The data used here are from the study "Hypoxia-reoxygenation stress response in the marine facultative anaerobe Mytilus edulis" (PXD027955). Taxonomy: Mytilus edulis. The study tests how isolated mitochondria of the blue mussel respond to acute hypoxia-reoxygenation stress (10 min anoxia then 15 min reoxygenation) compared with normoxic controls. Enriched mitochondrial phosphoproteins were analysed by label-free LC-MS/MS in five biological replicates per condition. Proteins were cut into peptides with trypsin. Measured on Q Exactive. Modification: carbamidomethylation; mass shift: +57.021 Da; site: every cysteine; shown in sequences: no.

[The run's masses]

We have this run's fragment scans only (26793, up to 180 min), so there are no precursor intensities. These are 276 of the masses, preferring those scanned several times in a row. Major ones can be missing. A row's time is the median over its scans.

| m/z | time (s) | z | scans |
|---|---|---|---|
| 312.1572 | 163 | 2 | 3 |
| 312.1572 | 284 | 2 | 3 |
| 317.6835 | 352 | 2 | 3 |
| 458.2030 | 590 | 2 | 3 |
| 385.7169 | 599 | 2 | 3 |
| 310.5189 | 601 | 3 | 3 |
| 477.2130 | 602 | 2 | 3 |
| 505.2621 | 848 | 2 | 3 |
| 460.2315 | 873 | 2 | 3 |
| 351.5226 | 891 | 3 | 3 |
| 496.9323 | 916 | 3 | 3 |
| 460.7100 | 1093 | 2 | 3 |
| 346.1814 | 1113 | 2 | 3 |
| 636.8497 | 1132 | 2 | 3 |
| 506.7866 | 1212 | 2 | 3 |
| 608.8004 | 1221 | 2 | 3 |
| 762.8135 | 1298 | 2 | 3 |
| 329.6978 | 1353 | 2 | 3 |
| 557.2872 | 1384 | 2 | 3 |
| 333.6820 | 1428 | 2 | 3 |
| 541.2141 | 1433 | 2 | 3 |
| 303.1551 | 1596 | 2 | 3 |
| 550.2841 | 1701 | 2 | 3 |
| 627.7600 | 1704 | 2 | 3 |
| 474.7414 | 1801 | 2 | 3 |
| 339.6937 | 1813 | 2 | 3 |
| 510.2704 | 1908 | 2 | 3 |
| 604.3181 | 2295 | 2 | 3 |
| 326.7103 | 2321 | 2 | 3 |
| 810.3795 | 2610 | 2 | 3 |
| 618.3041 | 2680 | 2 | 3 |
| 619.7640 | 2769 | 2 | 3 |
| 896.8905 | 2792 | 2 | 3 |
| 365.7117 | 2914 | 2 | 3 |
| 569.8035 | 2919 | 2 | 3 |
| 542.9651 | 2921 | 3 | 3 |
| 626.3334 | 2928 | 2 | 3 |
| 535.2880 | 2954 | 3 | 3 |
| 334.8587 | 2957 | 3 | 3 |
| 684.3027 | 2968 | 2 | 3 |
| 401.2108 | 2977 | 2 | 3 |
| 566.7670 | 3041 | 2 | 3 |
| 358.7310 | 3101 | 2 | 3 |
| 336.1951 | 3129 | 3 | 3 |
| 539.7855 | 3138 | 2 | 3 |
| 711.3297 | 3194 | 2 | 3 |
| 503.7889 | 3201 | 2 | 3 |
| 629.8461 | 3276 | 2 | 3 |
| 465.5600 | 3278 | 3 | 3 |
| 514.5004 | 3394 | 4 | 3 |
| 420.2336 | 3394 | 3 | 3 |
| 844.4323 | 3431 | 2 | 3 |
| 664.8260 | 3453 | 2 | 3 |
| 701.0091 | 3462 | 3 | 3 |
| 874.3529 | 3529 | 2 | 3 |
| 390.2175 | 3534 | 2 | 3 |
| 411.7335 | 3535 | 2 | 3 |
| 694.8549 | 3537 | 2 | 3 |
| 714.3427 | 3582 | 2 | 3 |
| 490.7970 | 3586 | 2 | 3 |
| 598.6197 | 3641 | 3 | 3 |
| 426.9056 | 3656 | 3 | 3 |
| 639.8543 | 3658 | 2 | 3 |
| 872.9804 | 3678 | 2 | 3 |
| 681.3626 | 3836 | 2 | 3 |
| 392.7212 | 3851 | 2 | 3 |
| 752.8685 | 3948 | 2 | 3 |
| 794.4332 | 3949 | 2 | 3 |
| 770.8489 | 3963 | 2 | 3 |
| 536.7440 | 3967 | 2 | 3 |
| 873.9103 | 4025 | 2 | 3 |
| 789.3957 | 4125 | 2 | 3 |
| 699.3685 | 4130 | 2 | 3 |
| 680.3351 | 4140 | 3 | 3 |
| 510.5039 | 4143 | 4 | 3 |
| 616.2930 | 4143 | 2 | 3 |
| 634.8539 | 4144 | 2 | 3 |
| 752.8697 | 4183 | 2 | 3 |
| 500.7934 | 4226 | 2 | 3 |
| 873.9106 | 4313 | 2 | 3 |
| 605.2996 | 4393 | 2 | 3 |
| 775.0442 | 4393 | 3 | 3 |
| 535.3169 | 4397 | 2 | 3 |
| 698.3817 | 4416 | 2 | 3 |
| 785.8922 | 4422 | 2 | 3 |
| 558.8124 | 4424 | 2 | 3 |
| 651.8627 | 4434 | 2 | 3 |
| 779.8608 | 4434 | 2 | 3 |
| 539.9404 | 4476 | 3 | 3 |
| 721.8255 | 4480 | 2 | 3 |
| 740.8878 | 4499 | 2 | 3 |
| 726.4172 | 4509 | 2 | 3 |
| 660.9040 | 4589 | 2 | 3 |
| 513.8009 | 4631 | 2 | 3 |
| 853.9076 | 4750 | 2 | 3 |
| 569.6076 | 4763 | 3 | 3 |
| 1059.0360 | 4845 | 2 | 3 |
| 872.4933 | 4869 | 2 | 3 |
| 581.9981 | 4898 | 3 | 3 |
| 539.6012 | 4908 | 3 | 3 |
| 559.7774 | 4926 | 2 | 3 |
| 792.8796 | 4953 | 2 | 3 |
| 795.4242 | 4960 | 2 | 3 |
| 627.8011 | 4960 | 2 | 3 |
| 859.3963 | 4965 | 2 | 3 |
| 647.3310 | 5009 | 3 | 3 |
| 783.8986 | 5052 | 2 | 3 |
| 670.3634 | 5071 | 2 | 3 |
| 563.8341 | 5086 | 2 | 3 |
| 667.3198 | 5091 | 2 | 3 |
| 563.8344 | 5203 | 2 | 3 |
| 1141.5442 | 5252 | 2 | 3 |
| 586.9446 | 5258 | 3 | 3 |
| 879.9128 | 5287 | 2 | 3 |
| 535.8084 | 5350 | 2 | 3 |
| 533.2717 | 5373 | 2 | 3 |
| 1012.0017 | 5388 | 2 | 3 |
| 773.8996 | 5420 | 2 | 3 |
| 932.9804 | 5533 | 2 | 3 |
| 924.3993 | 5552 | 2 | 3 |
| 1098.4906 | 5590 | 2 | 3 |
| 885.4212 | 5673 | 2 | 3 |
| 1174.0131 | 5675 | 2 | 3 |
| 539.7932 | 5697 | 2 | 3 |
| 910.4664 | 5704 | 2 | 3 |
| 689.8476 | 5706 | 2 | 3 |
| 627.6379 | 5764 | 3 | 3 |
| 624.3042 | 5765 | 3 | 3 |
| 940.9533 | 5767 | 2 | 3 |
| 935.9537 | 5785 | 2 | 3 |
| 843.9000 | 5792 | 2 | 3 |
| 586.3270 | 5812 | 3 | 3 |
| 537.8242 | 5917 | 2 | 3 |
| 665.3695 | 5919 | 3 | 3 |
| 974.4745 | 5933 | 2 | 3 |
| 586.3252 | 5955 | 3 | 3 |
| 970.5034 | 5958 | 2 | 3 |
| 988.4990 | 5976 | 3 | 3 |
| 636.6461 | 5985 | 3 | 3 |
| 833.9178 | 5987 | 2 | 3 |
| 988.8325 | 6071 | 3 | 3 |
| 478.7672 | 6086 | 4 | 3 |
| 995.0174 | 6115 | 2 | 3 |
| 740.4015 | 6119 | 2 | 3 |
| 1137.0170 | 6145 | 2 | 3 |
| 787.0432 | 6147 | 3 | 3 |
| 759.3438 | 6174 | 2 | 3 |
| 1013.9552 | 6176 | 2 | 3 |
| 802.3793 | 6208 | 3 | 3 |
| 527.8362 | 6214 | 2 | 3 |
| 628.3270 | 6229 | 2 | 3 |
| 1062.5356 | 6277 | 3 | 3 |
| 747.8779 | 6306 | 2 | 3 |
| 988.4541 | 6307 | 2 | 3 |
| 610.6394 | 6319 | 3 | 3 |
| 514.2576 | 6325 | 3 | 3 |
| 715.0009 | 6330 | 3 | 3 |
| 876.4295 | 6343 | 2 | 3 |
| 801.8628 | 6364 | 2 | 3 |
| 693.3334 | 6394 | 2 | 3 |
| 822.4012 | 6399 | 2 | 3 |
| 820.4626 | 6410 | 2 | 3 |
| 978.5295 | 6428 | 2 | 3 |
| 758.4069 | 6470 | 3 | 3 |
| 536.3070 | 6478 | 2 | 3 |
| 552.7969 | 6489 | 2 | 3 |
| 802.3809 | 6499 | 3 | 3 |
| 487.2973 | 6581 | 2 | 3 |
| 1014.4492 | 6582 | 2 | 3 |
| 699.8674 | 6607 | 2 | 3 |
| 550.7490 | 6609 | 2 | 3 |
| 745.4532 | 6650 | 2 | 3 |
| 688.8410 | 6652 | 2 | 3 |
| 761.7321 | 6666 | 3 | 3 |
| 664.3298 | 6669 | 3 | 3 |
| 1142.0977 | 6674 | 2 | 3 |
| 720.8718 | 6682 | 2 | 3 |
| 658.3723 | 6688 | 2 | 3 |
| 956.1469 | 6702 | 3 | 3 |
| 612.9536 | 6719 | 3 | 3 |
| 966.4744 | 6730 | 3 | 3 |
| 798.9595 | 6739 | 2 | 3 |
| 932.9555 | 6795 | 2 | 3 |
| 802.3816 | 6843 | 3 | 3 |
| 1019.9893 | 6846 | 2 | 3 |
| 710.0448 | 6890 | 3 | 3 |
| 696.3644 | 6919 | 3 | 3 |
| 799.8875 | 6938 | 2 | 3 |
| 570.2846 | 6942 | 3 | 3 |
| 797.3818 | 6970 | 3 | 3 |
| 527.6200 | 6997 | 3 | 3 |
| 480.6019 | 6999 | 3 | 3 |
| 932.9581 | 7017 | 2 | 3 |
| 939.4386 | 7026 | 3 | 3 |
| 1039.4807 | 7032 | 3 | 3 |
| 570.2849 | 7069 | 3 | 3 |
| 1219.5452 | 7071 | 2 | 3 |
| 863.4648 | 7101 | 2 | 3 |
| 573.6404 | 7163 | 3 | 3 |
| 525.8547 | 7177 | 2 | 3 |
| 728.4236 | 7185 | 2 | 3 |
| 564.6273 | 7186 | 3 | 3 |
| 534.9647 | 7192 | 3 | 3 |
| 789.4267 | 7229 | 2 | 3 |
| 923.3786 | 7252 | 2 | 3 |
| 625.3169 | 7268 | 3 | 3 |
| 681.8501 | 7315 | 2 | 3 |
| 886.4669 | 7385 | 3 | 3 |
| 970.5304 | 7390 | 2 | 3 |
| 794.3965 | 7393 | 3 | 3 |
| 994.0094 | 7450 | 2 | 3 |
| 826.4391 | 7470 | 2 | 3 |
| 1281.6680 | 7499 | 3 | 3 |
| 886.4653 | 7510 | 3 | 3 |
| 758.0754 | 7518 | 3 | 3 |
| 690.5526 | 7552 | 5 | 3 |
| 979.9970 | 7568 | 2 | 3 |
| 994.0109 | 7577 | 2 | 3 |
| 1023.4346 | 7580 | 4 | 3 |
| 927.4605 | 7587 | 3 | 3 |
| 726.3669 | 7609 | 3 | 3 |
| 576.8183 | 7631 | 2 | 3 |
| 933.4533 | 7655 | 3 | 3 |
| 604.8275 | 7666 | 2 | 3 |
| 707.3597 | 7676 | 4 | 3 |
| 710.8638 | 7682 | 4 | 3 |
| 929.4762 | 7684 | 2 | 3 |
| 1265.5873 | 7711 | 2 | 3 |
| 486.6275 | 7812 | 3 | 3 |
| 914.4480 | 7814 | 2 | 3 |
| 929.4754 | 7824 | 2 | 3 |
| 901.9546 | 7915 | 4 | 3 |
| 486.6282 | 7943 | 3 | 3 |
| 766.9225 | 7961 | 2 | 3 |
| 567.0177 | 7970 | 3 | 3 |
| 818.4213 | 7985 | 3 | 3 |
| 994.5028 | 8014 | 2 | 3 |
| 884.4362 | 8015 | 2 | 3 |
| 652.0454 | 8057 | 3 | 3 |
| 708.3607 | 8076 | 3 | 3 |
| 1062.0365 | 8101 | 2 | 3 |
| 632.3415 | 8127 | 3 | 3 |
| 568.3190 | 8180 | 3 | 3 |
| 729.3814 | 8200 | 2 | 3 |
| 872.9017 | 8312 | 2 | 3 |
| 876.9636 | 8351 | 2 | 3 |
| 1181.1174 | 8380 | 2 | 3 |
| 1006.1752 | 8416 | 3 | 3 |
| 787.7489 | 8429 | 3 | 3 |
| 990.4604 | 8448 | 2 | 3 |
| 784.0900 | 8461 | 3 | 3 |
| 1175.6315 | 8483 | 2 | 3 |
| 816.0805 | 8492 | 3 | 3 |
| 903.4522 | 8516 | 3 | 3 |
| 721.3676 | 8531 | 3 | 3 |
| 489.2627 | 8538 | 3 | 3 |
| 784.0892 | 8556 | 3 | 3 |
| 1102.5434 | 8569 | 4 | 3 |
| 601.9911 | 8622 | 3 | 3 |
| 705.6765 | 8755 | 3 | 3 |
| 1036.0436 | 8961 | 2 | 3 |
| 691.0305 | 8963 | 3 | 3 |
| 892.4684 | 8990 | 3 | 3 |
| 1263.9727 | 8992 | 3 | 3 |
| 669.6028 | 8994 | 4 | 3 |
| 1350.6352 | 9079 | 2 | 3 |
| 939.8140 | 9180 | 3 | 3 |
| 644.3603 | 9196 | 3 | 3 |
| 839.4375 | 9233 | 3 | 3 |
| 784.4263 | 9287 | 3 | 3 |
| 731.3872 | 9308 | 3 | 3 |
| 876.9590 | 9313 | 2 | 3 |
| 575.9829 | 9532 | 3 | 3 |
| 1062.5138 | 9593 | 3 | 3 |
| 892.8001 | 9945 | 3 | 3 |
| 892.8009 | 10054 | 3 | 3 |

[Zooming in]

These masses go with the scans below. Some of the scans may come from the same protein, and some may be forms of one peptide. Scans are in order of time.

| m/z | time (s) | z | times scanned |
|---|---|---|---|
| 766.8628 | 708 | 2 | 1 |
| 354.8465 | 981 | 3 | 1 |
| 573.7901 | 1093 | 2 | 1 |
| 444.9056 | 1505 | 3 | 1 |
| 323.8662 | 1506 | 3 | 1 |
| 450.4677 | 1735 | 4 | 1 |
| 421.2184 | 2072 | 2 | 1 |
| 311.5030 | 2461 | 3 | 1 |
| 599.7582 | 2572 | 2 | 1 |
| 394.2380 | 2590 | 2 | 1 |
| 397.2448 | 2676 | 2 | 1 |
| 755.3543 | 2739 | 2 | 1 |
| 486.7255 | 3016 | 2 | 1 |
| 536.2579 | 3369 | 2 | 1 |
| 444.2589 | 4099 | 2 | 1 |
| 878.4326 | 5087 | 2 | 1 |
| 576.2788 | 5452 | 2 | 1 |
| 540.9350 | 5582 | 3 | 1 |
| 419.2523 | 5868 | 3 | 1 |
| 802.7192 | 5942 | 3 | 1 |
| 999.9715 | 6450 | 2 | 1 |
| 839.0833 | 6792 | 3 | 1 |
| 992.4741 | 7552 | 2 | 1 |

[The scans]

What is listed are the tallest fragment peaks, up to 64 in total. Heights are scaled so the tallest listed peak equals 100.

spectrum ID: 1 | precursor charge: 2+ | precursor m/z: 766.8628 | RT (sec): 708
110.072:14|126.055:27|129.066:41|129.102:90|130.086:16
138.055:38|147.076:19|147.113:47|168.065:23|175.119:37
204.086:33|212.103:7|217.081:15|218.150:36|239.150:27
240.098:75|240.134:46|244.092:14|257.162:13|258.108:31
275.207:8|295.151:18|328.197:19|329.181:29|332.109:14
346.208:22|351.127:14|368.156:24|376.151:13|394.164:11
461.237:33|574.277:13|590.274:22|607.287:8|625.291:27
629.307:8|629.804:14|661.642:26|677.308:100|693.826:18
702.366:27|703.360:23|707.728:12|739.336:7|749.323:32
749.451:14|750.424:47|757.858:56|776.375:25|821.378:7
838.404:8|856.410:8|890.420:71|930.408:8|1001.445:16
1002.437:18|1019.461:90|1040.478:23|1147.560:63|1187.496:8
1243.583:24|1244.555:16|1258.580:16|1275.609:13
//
Proposed peptides:
- EQQKENVSEDQAK	0.99
From: Phosphoinositide phospholipase C (MEDL_26753, A0A8S3RT83)
Ion assignments: 129.102 (y1-H2O), 130.086 (y1-NH3), 147.113 (y1), 217.081 (int. SE), 218.150 (y2), 240.098 (b2-H2O), 244.092 (int. EN), 257.162 (int. QK), 258.108 (b2), 328.197 (y3-H2O), 329.181 (y3-NH3), 332.109 (int. SED), 346.208 (y3), 368.156 (b3-H2O), 461.237 (y4), 574.277 (y10++), 590.274 (y5), 625.291 (b5-H2O), 629.307 (y11-H2O++), 629.804 (y11-NH3++), 677.308 (y6), 693.826 (y12-NH3++), 739.336 (b6-H2O), 757.858 (precursor-H2O++), 776.375 (y7), 838.404 (b7-H2O), 856.410 (b7), 890.420 (y8), 1001.445 (y9-H2O), 1002.437 (y9-NH3), 1019.461 (y9), 1147.560 (y10), 1258.580 (y11-NH3), 1275.609 (y11)

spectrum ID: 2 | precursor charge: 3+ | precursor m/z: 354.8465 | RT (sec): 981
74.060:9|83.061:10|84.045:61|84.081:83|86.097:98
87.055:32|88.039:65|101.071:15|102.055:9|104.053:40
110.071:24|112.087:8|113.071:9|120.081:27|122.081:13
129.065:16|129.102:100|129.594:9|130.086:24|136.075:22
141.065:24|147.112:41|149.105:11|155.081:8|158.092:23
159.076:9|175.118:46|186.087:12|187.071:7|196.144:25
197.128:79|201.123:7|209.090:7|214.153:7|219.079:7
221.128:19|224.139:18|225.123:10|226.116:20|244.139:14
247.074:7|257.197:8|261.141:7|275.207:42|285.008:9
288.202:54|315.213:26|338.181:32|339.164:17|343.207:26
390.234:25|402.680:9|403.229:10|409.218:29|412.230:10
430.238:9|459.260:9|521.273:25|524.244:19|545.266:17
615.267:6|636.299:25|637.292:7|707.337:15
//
Proposed peptides:
- QLNADMDKK	0.99
From: Phosphoinositide phospholipase C (MEDL_26753, A0A8S3RT83)
Ion assignments: 74.060 (y1++), 84.045 (Imm-Q-NH3), 84.081 (Imm-K-NH3), 86.097 (Imm-L/I), 87.055 (Imm-N), 88.039 (Imm-D), 101.071 (a1), 104.053 (Imm-M), 129.102 (y1-H2O), 129.594 (y2-NH3++), 130.086 (y1-NH3), 147.112 (y1), 214.153 (a2), 224.139 (b2-H2O), 225.123 (b2-NH3), 257.197 (y2-H2O), 261.141 (y4++), 275.207 (y2), 338.181 (b3-H2O), 339.164 (b3-NH3), 390.234 (y3), 402.680 (y7-NH3++), 409.218 (b4-H2O), 521.273 (y4), 524.244 (b5-H2O), 636.299 (y5), 707.337 (y6)

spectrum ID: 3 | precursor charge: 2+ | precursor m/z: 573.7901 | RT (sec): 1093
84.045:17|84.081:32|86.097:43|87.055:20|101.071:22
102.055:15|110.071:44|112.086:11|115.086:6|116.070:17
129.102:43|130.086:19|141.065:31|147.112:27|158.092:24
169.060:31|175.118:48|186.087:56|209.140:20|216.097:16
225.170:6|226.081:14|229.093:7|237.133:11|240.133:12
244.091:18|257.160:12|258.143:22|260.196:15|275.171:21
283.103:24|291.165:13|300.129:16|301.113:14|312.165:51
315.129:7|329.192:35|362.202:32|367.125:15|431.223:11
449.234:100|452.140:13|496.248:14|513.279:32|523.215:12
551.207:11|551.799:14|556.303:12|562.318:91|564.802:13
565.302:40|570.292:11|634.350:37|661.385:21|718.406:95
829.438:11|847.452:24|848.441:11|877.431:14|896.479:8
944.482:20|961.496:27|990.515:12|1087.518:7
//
Proposed peptides:
- ANNEGVISSQK	0.99
From: EMC1 (MEDL_25036, A0A8S3RR53)
Ion assignments: 84.045 (Imm-E-H2O), 84.081 (Imm-K-NH3), 86.097 (Imm-L/I), 87.055 (Imm-N), 101.071 (Imm-Q), 102.055 (Imm-E), 129.102 (y1-H2O), 130.086 (y1-NH3), 147.112 (y1), 158.092 (a2), 169.060 (b2-NH3), 186.087 (b2), 216.097 (int. SQ), 226.081 (int. NE-H2O), 229.093 (int. NN), 244.091 (int. NE), 257.160 (y2-H2O), 258.143 (y2-NH3), 275.171 (y2), 283.103 (b3-NH3), 300.129 (b3), 301.113 (int. NEG), 362.202 (y3), 431.223 (y4-H2O), 449.234 (y4), 562.318 (y5), 661.385 (y6), 718.406 (y7), 829.438 (y8-H2O), 847.452 (y8), 961.496 (y9)

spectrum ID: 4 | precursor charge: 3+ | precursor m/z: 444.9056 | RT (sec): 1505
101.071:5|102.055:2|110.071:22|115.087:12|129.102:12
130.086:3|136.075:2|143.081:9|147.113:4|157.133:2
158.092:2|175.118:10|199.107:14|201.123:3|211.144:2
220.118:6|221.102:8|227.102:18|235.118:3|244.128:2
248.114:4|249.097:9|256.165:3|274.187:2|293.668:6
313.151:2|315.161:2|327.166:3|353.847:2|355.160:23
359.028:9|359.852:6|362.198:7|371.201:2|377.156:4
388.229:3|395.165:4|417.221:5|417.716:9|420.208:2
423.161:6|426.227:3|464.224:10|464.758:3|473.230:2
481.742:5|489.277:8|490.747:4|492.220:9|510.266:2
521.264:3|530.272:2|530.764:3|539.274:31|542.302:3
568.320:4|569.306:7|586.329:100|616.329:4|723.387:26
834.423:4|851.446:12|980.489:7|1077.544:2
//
Proposed peptides:
- AAIPEQHPTNVR	0.99
From: NRCAM (MEDL_64353, A0A8S3VCR4)
Ion assignments: 101.071 (Imm-Q), 102.055 (Imm-E), 110.071 (Imm-H), 115.087 (a2), 143.081 (b2), 158.092 (y1-NH3), 175.118 (y1), 199.107 (int. PT), 211.144 (int. IP), 227.102 (int. PE), 235.118 (int. HP), 256.165 (b3), 274.187 (y2), 293.668 (y5++), 313.151 (int. PTN), 355.160 (int. PEQ), 359.852 (y9+++), 362.198 (y6++), 371.201 (y3-NH3), 377.156 (int. EQH-H2O), 388.229 (y3), 395.165 (int. EQH), 417.221 (y7-H2O++), 417.716 (y7-NH3++), 426.227 (y7++), 464.224 (int. QHPT), 481.742 (y8-H2O++), 489.277 (y4), 490.747 (y8++), 492.220 (int. PEQH), 530.764 (y9-NH3++), 539.274 (y9++), 568.320 (y5-H2O), 569.306 (y5-NH3), 586.329 (y5), 723.387 (y6), 834.423 (y7-NH3), 851.446 (y7), 980.489 (y8), 1077.544 (y9)

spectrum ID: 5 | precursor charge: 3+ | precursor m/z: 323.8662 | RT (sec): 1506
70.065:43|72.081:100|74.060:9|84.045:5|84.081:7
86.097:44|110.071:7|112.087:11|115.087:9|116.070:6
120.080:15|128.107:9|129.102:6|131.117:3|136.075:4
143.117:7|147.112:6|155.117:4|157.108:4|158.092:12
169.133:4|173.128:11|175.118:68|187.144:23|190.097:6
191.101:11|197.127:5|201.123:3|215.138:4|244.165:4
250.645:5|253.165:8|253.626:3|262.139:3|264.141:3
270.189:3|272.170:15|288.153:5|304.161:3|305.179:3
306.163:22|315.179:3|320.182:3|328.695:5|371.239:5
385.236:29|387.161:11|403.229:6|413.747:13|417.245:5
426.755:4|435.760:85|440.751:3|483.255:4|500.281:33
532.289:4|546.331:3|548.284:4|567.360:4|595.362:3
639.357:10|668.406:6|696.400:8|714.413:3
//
Proposed peptides:
- VTLRPVER	0.99
From: NRCAM (MEDL_64353, A0A8S3VCR4)
Ion assignments: 70.065 (Imm-P), 72.081 (Imm-V), 74.060 (Imm-T), 84.045 (Imm-E-H2O), 86.097 (Imm-L/I), 112.087 (Imm-R-NH3), 157.108 (y1-H2O), 158.092 (y1-NH3), 169.133 (int. PV-CO), 173.128 (a2), 175.118 (y1), 187.144 (int. TL-CO), 197.127 (int. PV), 201.123 (b2), 215.138 (int. TL), 250.645 (y4++), 270.189 (int. LR), 304.161 (y2), 320.182 (y5-NH3++), 328.695 (y5++), 371.239 (int. TLR), 385.236 (y6++), 403.229 (y3), 426.755 (y7-H2O++), 435.760 (y7++), 483.255 (y4-NH3), 500.281 (y4), 567.360 (b5), 639.357 (y5-NH3)

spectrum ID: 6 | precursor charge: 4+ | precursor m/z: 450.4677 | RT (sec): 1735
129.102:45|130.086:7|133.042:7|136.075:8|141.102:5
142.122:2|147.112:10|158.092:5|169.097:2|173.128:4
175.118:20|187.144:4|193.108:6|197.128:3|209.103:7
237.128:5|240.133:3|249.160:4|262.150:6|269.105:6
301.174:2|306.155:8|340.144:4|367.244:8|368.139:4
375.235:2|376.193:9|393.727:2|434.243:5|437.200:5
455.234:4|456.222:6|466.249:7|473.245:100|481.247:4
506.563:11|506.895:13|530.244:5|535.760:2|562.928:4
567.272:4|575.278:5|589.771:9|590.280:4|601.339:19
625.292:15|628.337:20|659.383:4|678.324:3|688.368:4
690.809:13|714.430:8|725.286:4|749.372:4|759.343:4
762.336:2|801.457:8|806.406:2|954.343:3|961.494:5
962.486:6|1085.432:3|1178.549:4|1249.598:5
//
Proposed peptides:
- IPAHMAGCCSLKPSGGR	0.99
From: fatty acid amide hydrolase (MEDL_8387, A0A8S3QD09)
Ion assignments: 133.042 (Imm-C(cam)), 141.102 (int. PA-CO), 158.092 (y1-NH3), 169.097 (int. PA), 175.118 (y1), 209.103 (int. AH), 237.128 (y5++), 269.105 (int. HM), 301.174 (y6++), 306.155 (int. PAH), 340.144 (int. AHM), 376.193 (y4), 455.234 (y5-H2O), 456.222 (y5-NH3), 473.245 (y5), 481.247 (y9++), 506.563 (y14+++), 506.895 (y14+++ isotope), 530.244 (y15+++), 589.771 (y11++), 601.339 (y6), 625.292 (y12++), 690.809 (y13++), 714.430 (y7), 759.343 (y14++), 801.457 (y8), 961.494 (y9), 1085.432 (b10), 1178.549 (y11), 1249.598 (y12)

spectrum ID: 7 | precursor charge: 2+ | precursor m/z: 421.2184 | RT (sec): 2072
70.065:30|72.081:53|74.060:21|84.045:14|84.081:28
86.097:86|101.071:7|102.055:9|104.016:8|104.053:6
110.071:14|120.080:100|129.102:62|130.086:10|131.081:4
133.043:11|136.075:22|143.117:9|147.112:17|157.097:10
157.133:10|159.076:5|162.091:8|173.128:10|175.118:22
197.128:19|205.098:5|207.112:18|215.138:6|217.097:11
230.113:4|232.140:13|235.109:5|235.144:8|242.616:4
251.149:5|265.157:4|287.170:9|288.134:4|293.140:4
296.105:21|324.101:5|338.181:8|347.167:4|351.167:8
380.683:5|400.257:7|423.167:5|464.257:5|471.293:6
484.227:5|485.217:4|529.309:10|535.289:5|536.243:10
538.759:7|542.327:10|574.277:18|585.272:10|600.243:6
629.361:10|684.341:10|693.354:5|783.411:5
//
Proposed peptides:
- FSAAIGM[Oxidation]K selected as M+1	0.90
From: Phosphoinositide phospholipase C (MEDL_26753, A0A8S3RT83)
Ion assignments: 84.081 (Imm-K-NH3), 86.097 (Imm-L/I), 104.053 (Imm-M), 120.080 (Imm-F), 129.102 (y1-H2O), 130.086 (y1-NH3), 147.112 (y1), 207.112 (a2), 217.097 (b2-H2O), 230.113 (int. SAA), 235.109 (b2), 287.170 (y3-CH4SO), 288.134 (b3-H2O), 338.181 (y7-H2O++), 351.167 (y3), 400.257 (y4-CH4SO), 464.257 (y4), 471.293 (y5-CH4SO), 535.289 (y5), 542.327 (y6-CH4SO), 629.361 (y7-CH4SO), 693.354 (y7)

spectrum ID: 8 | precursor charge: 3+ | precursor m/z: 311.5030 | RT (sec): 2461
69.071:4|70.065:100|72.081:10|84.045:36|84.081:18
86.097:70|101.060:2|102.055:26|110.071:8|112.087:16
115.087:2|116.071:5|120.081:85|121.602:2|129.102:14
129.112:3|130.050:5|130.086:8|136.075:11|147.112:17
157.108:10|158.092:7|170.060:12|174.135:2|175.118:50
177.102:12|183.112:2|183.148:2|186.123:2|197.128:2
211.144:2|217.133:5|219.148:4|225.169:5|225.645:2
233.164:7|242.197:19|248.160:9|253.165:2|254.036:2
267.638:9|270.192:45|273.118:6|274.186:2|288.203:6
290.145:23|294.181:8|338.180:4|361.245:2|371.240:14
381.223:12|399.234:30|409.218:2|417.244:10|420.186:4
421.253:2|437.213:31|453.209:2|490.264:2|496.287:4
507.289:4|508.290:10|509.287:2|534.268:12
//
Proposed peptides:
- RLEPFDR	0.99
From: Phosphoinositide phospholipase C (MEDL_26753, A0A8S3RT83)
Ion assignments: 70.065 (Imm-P), 84.045 (Imm-E-H2O), 86.097 (Imm-L/I), 102.055 (Imm-E), 112.087 (Imm-R-NH3), 120.081 (Imm-F), 129.112 (a1), 157.108 (y1-H2O), 158.092 (y1-NH3), 175.118 (y1), 242.197 (a2), 253.165 (b2-NH3), 267.638 (y4++), 270.192 (b2), 273.118 (y2-NH3), 290.145 (y2), 371.240 (a3), 381.223 (b3-H2O), 399.234 (b3), 420.186 (y3-NH3), 437.213 (y3), 496.287 (b4), 534.268 (y4)

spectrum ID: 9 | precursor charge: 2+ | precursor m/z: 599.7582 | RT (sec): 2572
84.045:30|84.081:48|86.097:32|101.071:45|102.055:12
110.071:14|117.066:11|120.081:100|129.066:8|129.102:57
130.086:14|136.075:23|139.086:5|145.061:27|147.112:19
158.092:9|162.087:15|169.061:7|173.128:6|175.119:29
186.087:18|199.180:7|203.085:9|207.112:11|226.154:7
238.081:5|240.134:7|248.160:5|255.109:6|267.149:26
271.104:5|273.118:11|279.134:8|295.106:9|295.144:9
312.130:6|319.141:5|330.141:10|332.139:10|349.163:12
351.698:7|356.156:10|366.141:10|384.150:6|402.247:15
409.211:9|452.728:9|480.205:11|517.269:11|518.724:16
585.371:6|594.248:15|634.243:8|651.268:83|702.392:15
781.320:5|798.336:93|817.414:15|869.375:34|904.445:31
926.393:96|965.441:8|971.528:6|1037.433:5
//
Proposed peptides: no confident match

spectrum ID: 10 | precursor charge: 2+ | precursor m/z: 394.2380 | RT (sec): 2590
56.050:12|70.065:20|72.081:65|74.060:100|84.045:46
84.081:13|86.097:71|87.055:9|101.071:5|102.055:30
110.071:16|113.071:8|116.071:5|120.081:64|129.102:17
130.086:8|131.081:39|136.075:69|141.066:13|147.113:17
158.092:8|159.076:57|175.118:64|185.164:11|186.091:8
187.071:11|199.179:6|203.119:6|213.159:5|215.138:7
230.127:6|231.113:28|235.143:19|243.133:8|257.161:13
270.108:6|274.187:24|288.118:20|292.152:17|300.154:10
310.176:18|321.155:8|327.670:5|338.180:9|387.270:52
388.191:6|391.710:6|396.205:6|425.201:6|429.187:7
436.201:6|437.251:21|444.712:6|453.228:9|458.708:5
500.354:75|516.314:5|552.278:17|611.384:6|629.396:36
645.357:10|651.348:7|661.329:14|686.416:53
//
Proposed peptides:
- TGELIVR	0.99
From: NRCAM (MEDL_64353, A0A8S3VCR4)
Ion assignments: 72.081 (Imm-V), 74.060 (a1), 84.045 (Imm-E-H2O), 86.097 (Imm-L/I), 102.055 (Imm-E), 131.081 (a2), 141.066 (b2-H2O), 158.092 (y1-NH3), 159.076 (b2), 175.118 (y1), 185.164 (int. IV-CO), 187.071 (int. GE), 213.159 (int. IV), 215.138 (int. EL-CO), 243.133 (int. EL), 257.161 (y2-NH3), 270.108 (b3-H2O), 274.187 (y2), 288.118 (b3), 300.154 (int. GEL), 387.270 (y3), 500.354 (y4), 611.384 (y5-H2O), 629.396 (y5), 686.416 (y6)

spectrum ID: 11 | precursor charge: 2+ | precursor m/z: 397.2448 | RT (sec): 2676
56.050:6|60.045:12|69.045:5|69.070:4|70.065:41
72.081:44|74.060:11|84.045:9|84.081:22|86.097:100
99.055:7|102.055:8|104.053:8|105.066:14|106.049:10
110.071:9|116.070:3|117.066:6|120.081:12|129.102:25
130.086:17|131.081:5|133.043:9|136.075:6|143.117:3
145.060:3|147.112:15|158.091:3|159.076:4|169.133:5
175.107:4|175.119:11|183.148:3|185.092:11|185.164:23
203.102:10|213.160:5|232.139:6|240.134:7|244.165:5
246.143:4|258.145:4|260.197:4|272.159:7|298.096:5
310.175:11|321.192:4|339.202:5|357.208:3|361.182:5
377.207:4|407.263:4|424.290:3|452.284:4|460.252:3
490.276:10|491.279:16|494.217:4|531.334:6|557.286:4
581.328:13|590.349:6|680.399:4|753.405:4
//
Proposed peptides:
- LVSALYK	0.30
- anything else	0.70
From: Citrate synthase (MEDL_8294, A0A8S3QET5), if the peptide is right
Ion assignments: 60.045 (Imm-S), 72.081 (Imm-V), 84.081 (Imm-K-NH3), 86.097 (Imm-L/I), 129.102 (y1-H2O), 130.086 (y1-NH3), 136.075 (Imm-Y), 147.112 (y1), 185.164 (a2), 213.160 (b2), 240.134 (int. VSA-H2O), 258.145 (int. VSA), 272.159 (int. SAL), 310.175 (y2), 581.328 (y5), 680.399 (y6)

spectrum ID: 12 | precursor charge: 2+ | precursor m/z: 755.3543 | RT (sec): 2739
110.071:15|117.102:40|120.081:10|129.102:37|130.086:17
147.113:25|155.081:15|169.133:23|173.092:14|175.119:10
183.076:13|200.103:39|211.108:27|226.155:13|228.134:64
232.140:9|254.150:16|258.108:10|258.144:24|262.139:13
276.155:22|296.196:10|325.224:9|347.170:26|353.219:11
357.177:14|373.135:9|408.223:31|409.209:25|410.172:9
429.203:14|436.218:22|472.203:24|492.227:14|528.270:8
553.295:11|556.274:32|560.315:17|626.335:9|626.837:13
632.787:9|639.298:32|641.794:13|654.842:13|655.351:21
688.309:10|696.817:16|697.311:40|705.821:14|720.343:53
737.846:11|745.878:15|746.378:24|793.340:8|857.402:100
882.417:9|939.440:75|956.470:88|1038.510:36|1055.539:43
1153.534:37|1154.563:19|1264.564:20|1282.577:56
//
Proposed peptides:
- VQEDVGKDFSEEK	0.99
From: Citrate synthase (MEDL_8294, A0A8S3QET5)
Ion assignments: 120.081 (Imm-F), 129.102 (y1-H2O), 130.086 (y1-NH3), 147.113 (y1), 211.108 (b2-NH3), 228.134 (b2), 258.108 (int. QE), 258.144 (y2-H2O), 276.155 (y2), 357.177 (b3), 373.135 (int. QED), 472.203 (b4), 492.227 (y4), 632.787 (y11-H2O++), 639.298 (y5), 641.794 (y11++), 696.817 (y12-H2O++), 697.311 (y12-NH3++), 705.821 (y12++), 882.417 (y7), 939.440 (y8), 1038.510 (y9), 1153.534 (y10), 1264.564 (y11-H2O), 1282.577 (y11)

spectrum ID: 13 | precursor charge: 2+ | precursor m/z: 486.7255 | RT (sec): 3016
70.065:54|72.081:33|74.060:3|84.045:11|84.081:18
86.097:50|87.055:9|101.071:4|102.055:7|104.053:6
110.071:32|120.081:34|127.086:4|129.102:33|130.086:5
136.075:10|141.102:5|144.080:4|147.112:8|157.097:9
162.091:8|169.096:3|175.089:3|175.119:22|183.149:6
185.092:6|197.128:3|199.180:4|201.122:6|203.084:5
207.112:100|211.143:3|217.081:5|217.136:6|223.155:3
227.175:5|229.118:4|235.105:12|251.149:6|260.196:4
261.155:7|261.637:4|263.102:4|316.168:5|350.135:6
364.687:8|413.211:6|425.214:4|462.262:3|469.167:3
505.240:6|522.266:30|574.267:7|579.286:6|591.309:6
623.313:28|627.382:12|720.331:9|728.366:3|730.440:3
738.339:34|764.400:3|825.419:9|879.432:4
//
Proposed peptides:
- SFDTPSYR	0.99
From: Citrate synthase (MEDL_8294, A0A8S3QET5)
Ion assignments: 70.065 (Imm-P), 74.060 (Imm-T), 120.081 (Imm-F), 136.075 (Imm-Y), 157.097 (int. PS-CO), 175.119 (y1), 185.092 (int. PS), 207.112 (a2), 217.081 (int. DT), 235.105 (b2), 261.637 (y4++), 263.102 (int. FD), 350.135 (b3), 425.214 (y3), 505.240 (y4-NH3), 522.266 (y4), 623.313 (y5), 720.331 (y6-H2O), 738.339 (y6)

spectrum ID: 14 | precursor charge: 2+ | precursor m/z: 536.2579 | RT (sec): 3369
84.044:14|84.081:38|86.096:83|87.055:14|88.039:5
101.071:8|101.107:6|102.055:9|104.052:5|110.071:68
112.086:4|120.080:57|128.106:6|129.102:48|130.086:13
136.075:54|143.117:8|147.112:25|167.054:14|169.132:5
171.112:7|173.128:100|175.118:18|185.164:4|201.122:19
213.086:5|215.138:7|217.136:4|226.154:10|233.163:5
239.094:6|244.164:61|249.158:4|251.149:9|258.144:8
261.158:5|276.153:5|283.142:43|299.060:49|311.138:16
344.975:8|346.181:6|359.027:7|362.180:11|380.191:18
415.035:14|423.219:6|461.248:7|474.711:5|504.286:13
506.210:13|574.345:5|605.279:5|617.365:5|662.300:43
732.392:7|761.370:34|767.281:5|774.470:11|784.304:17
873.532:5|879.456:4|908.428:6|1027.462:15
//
Proposed peptides:
- YFVGVCGGGR	0.99
From: EMC1 (MEDL_25036, A0A8S3RR53)
Ion assignments: 112.086 (Imm-R-NH3), 120.080 (Imm-F), 136.075 (Imm-Y), 175.118 (y1), 283.142 (a2), 311.138 (b2), 346.181 (y4), 506.210 (y5), 605.279 (y6), 662.300 (y7), 761.370 (y8), 908.428 (y9)

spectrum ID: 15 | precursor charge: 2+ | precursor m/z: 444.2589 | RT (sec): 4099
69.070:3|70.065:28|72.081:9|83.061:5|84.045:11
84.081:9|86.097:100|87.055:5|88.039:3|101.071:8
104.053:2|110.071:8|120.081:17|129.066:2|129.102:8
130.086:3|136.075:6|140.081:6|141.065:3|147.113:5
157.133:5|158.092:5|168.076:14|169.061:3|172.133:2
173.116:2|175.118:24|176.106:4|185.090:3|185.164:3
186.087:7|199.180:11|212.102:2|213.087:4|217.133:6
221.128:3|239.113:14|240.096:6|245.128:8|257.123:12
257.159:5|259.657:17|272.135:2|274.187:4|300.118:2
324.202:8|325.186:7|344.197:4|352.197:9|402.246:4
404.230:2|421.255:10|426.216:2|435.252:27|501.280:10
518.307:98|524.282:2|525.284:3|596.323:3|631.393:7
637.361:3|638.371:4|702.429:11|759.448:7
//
Proposed peptides:
- QGAIPFVR	0.99
From: fatty acid amide hydrolase (MEDL_8387, A0A8S3QD09)
Ion assignments: 70.065 (Imm-P), 72.081 (Imm-V), 84.045 (Imm-Q-NH3), 86.097 (Imm-L/I), 101.071 (a1), 120.081 (Imm-F), 129.066 (int. GA), 158.092 (a2), 168.076 (b2-H2O), 169.061 (b2-NH3), 175.118 (y1), 186.087 (b2), 217.133 (int. PF-CO), 239.113 (b3-H2O), 240.096 (b3-NH3), 245.128 (int. PF), 257.123 (b3), 257.159 (y2-NH3), 259.657 (y4++), 274.187 (y2), 344.197 (int. PFV), 352.197 (b4-H2O), 404.230 (y3-NH3), 421.255 (y3), 435.252 (precursor-H2O++), 501.280 (y4-NH3), 518.307 (y4), 596.323 (b6-H2O), 631.393 (y5), 702.429 (y6), 759.448 (y7)

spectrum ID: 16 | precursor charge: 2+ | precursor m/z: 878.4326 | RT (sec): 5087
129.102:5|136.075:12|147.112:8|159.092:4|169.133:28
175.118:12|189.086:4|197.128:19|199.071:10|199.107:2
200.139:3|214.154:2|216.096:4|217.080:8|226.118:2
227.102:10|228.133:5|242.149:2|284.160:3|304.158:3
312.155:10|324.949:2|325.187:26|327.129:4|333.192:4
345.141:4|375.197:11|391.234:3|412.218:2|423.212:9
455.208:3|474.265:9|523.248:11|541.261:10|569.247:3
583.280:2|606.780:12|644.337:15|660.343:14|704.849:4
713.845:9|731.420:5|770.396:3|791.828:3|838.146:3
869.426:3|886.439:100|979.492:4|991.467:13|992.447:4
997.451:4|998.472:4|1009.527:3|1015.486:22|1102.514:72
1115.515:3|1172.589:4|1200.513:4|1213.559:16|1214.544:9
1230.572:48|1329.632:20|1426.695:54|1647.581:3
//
Proposed peptides:
- ESIPVQSEPEWVAER	0.99
From: NRCAM (MEDL_64353, A0A8S3VCR4)
Ion assignments: 159.092 (Imm-W), 169.133 (int. PV-CO), 175.118 (y1), 189.086 (a2), 197.128 (int. PV), 199.071 (b2-H2O), 199.107 (int. EP-CO), 200.139 (int. VQ-CO), 216.096 (int. QS), 217.080 (b2), 227.102 (int. EP), 228.133 (int. VQ), 304.158 (y2), 312.155 (b3-H2O), 325.187 (int. PVQ), 327.129 (int. QSE-H2O), 345.141 (int. QSE), 375.197 (y3), 412.218 (int. PVQS), 474.265 (y4), 541.261 (int. PVQSE), 606.780 (y10-H2O++), 660.343 (y5), 704.849 (y12-H2O++), 713.845 (y12++), 770.396 (y13++), 869.426 (precursor-H2O++), 886.439 (y7), 1015.486 (y8), 1102.514 (y9), 1213.559 (y10-NH3), 1230.572 (y10), 1329.632 (y11), 1426.695 (y12)

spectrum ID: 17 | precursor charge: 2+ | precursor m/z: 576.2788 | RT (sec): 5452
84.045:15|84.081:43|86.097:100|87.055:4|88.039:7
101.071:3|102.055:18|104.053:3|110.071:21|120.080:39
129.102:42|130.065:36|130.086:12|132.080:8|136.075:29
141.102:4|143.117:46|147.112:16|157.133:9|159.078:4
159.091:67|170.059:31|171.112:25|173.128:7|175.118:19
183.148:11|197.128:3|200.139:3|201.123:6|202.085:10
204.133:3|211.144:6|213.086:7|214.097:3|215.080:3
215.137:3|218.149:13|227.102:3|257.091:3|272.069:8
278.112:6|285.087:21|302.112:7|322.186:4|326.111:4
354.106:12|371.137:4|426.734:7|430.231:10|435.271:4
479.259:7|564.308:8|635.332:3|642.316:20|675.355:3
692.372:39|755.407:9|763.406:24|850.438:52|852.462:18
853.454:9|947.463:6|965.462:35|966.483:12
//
Proposed peptides:
- WDSAGAELFR	0.99
From: PARS (MEDL_39999, A0A8S3TCW0)
Ion assignments: 84.045 (Imm-E-H2O), 86.097 (Imm-L/I), 88.039 (Imm-D), 102.055 (Imm-E), 120.080 (Imm-F), 159.091 (Imm-W), 175.118 (y1), 302.112 (b2), 322.186 (y2), 371.137 (b3-H2O), 435.271 (y3), 564.308 (y4), 692.372 (y6), 763.406 (y7), 850.438 (y8), 947.463 (y9-H2O), 965.462 (y9)

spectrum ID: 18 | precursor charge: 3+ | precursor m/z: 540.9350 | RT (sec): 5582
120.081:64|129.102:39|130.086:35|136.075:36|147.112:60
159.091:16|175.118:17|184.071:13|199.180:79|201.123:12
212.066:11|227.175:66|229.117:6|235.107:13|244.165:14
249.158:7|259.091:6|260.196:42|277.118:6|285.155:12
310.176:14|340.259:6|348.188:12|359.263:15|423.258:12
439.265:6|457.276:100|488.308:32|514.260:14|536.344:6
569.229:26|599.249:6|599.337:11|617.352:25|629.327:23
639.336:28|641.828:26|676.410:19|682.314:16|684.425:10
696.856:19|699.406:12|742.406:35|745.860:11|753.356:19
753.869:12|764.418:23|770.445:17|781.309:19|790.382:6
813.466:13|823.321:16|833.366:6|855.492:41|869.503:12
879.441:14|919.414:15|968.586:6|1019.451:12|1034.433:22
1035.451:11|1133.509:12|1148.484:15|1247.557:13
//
Proposed peptides:
- NNDERLDFEEVLK	0.99
From: Phosphoinositide phospholipase C (MEDL_26753, A0A8S3RT83)
Ion assignments: 120.081 (Imm-F), 129.102 (y1-H2O), 130.086 (y1-NH3), 147.112 (y1), 212.066 (b2-NH3), 260.196 (y2), 359.263 (y3), 488.308 (y4), 514.260 (int. DERL), 599.337 (y5-H2O), 617.352 (y5), 639.336 (y10++), 696.856 (y11++), 753.869 (y12++), 764.418 (y6), 879.441 (y7)

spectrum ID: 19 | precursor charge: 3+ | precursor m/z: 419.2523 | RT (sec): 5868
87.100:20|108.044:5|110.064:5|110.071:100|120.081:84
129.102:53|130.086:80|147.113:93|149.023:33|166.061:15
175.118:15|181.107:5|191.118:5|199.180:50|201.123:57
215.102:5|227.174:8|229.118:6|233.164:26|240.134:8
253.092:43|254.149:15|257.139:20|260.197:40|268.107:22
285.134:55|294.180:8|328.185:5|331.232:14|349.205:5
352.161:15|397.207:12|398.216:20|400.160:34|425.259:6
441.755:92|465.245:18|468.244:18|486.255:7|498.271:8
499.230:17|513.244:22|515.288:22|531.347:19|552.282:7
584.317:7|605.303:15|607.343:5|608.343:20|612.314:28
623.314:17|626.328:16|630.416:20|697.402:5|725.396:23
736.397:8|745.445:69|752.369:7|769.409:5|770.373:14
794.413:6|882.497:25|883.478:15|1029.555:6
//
Proposed peptides:
- ILFHDVISAIK	0.99
From: Phosphoinositide phospholipase C (MEDL_26753, A0A8S3RT83)
Ion assignments: 110.071 (Imm-H), 120.081 (Imm-F), 129.102 (y1-H2O), 130.086 (y1-NH3), 147.113 (y1), 199.180 (a2), 201.123 (y4-NH3++), 215.102 (int. DV), 227.174 (b2), 253.092 (int. HD), 257.139 (int. FH-CO), 260.197 (y2), 285.134 (int. FH), 328.185 (int. DVI), 331.232 (y3), 352.161 (int. HDV), 398.216 (int. LFH), 400.160 (int. FHD), 441.755 (y8++), 465.245 (int. HDVI), 499.230 (int. FHDV), 513.244 (int. LFHD), 515.288 (y9++), 531.347 (y5), 626.328 (b5), 630.416 (y6), 697.402 (a6), 725.396 (b6), 745.445 (y7), 882.497 (y8)

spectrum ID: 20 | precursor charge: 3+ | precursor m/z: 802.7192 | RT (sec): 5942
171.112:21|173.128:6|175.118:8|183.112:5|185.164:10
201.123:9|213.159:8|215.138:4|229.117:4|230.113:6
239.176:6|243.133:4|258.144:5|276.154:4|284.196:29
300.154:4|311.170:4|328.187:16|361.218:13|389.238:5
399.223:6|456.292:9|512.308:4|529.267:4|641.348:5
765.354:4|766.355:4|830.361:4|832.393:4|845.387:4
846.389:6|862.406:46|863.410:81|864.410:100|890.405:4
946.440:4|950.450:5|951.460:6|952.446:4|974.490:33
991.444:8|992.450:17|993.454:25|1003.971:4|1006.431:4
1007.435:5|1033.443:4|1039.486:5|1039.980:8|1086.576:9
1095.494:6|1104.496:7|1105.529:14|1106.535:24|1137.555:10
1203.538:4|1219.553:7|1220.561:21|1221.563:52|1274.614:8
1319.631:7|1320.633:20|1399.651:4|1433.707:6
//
Proposed peptides:
- VTQADLDNFQHYPSNTWLEK	0.90
From: fatty acid amide hydrolase (MEDL_8387, A0A8S3QD09)
Ion assignments: 173.128 (a2), 183.112 (b2-H2O), 201.123 (b2), 258.144 (y2-H2O), 276.154 (y2), 311.170 (b3-H2O), 389.238 (y3), 765.354 (b13++), 832.393 (y13++), 946.440 (y15++), 974.490 (y8), 1003.971 (y16++), 1039.486 (y17++), 1039.980 (y17++ isotope), 1137.555 (y9), 1274.614 (y10)

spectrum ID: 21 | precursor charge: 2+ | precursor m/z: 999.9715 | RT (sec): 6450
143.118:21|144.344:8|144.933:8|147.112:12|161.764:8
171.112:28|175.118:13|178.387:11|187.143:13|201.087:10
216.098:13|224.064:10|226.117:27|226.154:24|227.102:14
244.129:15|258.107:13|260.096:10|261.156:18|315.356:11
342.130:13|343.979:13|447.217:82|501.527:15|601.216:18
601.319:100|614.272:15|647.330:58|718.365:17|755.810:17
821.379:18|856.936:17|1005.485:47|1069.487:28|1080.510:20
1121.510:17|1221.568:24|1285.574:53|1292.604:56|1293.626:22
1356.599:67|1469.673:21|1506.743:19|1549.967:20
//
Proposed peptides:
- GIEETLATDGM[Oxidation]FASIGENK	0.99
From: Phosphoinositide phospholipase C (MEDL_26753, A0A8S3RT83)
Ion assignments: 143.118 (a2), 147.112 (y1), 171.112 (b2), 244.129 (y2-NH3), 261.156 (y2), 447.217 (y4), 647.330 (y6), 718.365 (y7), 1069.487 (y10), 1221.568 (y12-CH4SO), 1285.574 (y12), 1292.604 (y13-CH4SO), 1356.599 (y13), 1469.673 (y14)

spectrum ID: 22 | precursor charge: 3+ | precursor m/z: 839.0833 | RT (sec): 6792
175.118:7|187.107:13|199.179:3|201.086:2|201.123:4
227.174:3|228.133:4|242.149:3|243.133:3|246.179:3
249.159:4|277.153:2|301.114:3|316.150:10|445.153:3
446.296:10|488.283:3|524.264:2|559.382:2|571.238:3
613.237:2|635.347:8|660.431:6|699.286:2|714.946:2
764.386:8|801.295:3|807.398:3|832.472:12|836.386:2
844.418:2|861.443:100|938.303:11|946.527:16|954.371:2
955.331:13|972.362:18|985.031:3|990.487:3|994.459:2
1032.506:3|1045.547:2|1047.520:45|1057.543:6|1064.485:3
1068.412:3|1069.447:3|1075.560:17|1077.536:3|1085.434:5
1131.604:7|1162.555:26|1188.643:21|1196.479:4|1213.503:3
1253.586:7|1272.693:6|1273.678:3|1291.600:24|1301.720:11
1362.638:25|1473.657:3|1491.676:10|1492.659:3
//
Proposed peptides:
- INNNDDDGNIQILENGDTLSIVK selected as M+1	0.99
From: NRCAM (MEDL_64353, A0A8S3VCR4)
Ion assignments: 228.133 (b2), 246.179 (y2), 301.114 (int. ENG), 446.296 (y4), 559.382 (y5), 571.238 (b5), 660.431 (y6), 801.295 (b7), 832.472 (y8), 946.527 (y9), 955.331 (b9-NH3), 972.362 (b9), 1057.543 (y10-H2O), 1068.412 (b10-NH3), 1075.560 (y10), 1085.434 (b10), 1188.643 (y11), 1196.479 (b11-NH3), 1213.503 (b11), 1301.720 (y12)

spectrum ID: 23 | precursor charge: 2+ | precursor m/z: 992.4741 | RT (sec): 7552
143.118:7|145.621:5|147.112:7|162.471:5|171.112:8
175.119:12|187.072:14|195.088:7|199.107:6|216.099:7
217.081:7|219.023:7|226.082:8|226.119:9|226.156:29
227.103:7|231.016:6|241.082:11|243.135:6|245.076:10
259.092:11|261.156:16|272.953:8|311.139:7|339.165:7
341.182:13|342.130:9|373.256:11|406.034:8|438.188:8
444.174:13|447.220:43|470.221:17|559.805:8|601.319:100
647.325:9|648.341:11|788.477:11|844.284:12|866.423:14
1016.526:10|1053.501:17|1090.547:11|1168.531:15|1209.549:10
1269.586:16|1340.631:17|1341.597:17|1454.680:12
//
Proposed peptides:
- GIEETLATDGMFASIGENK selected as M+1	0.99
From: Phosphoinositide phospholipase C (MEDL_26753, A0A8S3RT83)
Ion assignments: 143.118 (a2), 147.112 (y1), 171.112 (b2), 261.156 (y2), 447.220 (y4), 647.325 (y6), 1053.501 (y10), 1168.531 (y11), 1269.586 (y12), 1340.631 (y13)

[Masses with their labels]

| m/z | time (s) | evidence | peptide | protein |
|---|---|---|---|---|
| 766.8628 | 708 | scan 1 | EQQKENVSEDQAK | Phosphoinositide phospholipase C (A0A8S3RT83) |
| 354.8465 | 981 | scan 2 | QLNADMDKK | Phosphoinositide phospholipase C (A0A8S3RT83) |
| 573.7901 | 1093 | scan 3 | ANNEGVISSQK | EMC1 (A0A8S3RR53) |
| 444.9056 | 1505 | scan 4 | AAIPEQHPTNVR | NRCAM (A0A8S3VCR4) |
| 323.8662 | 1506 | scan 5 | VTLRPVER | NRCAM (A0A8S3VCR4) |
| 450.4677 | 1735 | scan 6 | IPAHMAGCCSLKPSGGR | fatty acid amide hydrolase (A0A8S3QD09) |
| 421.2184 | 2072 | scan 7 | FSAAIGM[Oxidation]K selected as M+1 | Phosphoinositide phospholipase C (A0A8S3RT83) |
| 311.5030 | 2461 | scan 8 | RLEPFDR | Phosphoinositide phospholipase C (A0A8S3RT83) |
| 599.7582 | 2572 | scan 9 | unlabelled | - |
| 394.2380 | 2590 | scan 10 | TGELIVR | NRCAM (A0A8S3VCR4) |
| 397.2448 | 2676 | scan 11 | LVSALYK (only a guess) | Citrate synthase (A0A8S3QET5), if the peptide is right |
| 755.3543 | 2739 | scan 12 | VQEDVGKDFSEEK | Citrate synthase (A0A8S3QET5) |
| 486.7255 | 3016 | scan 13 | SFDTPSYR | Citrate synthase (A0A8S3QET5) |
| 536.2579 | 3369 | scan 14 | YFVGVCGGGR | EMC1 (A0A8S3RR53) |
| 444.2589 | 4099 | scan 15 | QGAIPFVR | fatty acid amide hydrolase (A0A8S3QD09) |
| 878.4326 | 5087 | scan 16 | ESIPVQSEPEWVAER | NRCAM (A0A8S3VCR4) |
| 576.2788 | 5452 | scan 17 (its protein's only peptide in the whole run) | WDSAGAELFR | PARS (A0A8S3TCW0) (rests on one peptide) |
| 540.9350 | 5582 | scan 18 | NNDERLDFEEVLK | Phosphoinositide phospholipase C (A0A8S3RT83) |
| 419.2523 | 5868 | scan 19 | ILFHDVISAIK | Phosphoinositide phospholipase C (A0A8S3RT83) |
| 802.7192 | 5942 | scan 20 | VTQADLDNFQHYPSNTWLEK | fatty acid amide hydrolase (A0A8S3QD09) |
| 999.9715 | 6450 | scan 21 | GIEETLATDGM[Oxidation]FASIGENK | Phosphoinositide phospholipase C (A0A8S3RT83) |
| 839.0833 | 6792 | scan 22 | INNNDDDGNIQILENGDTLSIVK selected as M+1 | NRCAM (A0A8S3VCR4) |
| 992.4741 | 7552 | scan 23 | GIEETLATDGMFASIGENK selected as M+1 | Phosphoinositide phospholipase C (A0A8S3RT83) |

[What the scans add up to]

- Scans 1, 2, 7, 8, 18, 19, 21 and 23: 7 peptides of Phosphoinositide phospholipase C (MEDL_26753, A0A8S3RT83). These scans cover residues 104-110, 188-200, 204-212, 276-288, 400-410, 552-559 and 565-583 of its 633 residues.
- Scans 3 and 14: 2 peptides of EMC1 (MEDL_25036, A0A8S3RR53). These scans cover residues 65-74 and 168-178 of its 1463 residues.
- Scans 4, 5, 10, 16 and 22: 5 peptides of NRCAM (MEDL_64353, A0A8S3VCR4). These scans cover residues 581-587, 592-599, 634-656, 782-793 and 1054-1068 of its 1271 residues.
- Scans 6, 15 and 20: 3 peptides of fatty acid amide hydrolase (MEDL_8387, A0A8S3QD09). These scans cover residues 131-138, 198-214 and 481-500 of its 548 residues.
- Scans 12 and 13: 2 peptides of Citrate synthase (MEDL_8294, A0A8S3QET5). These scans cover residues 319-331 and 455-462 of its 469 residues. Scan 11 may belong here too.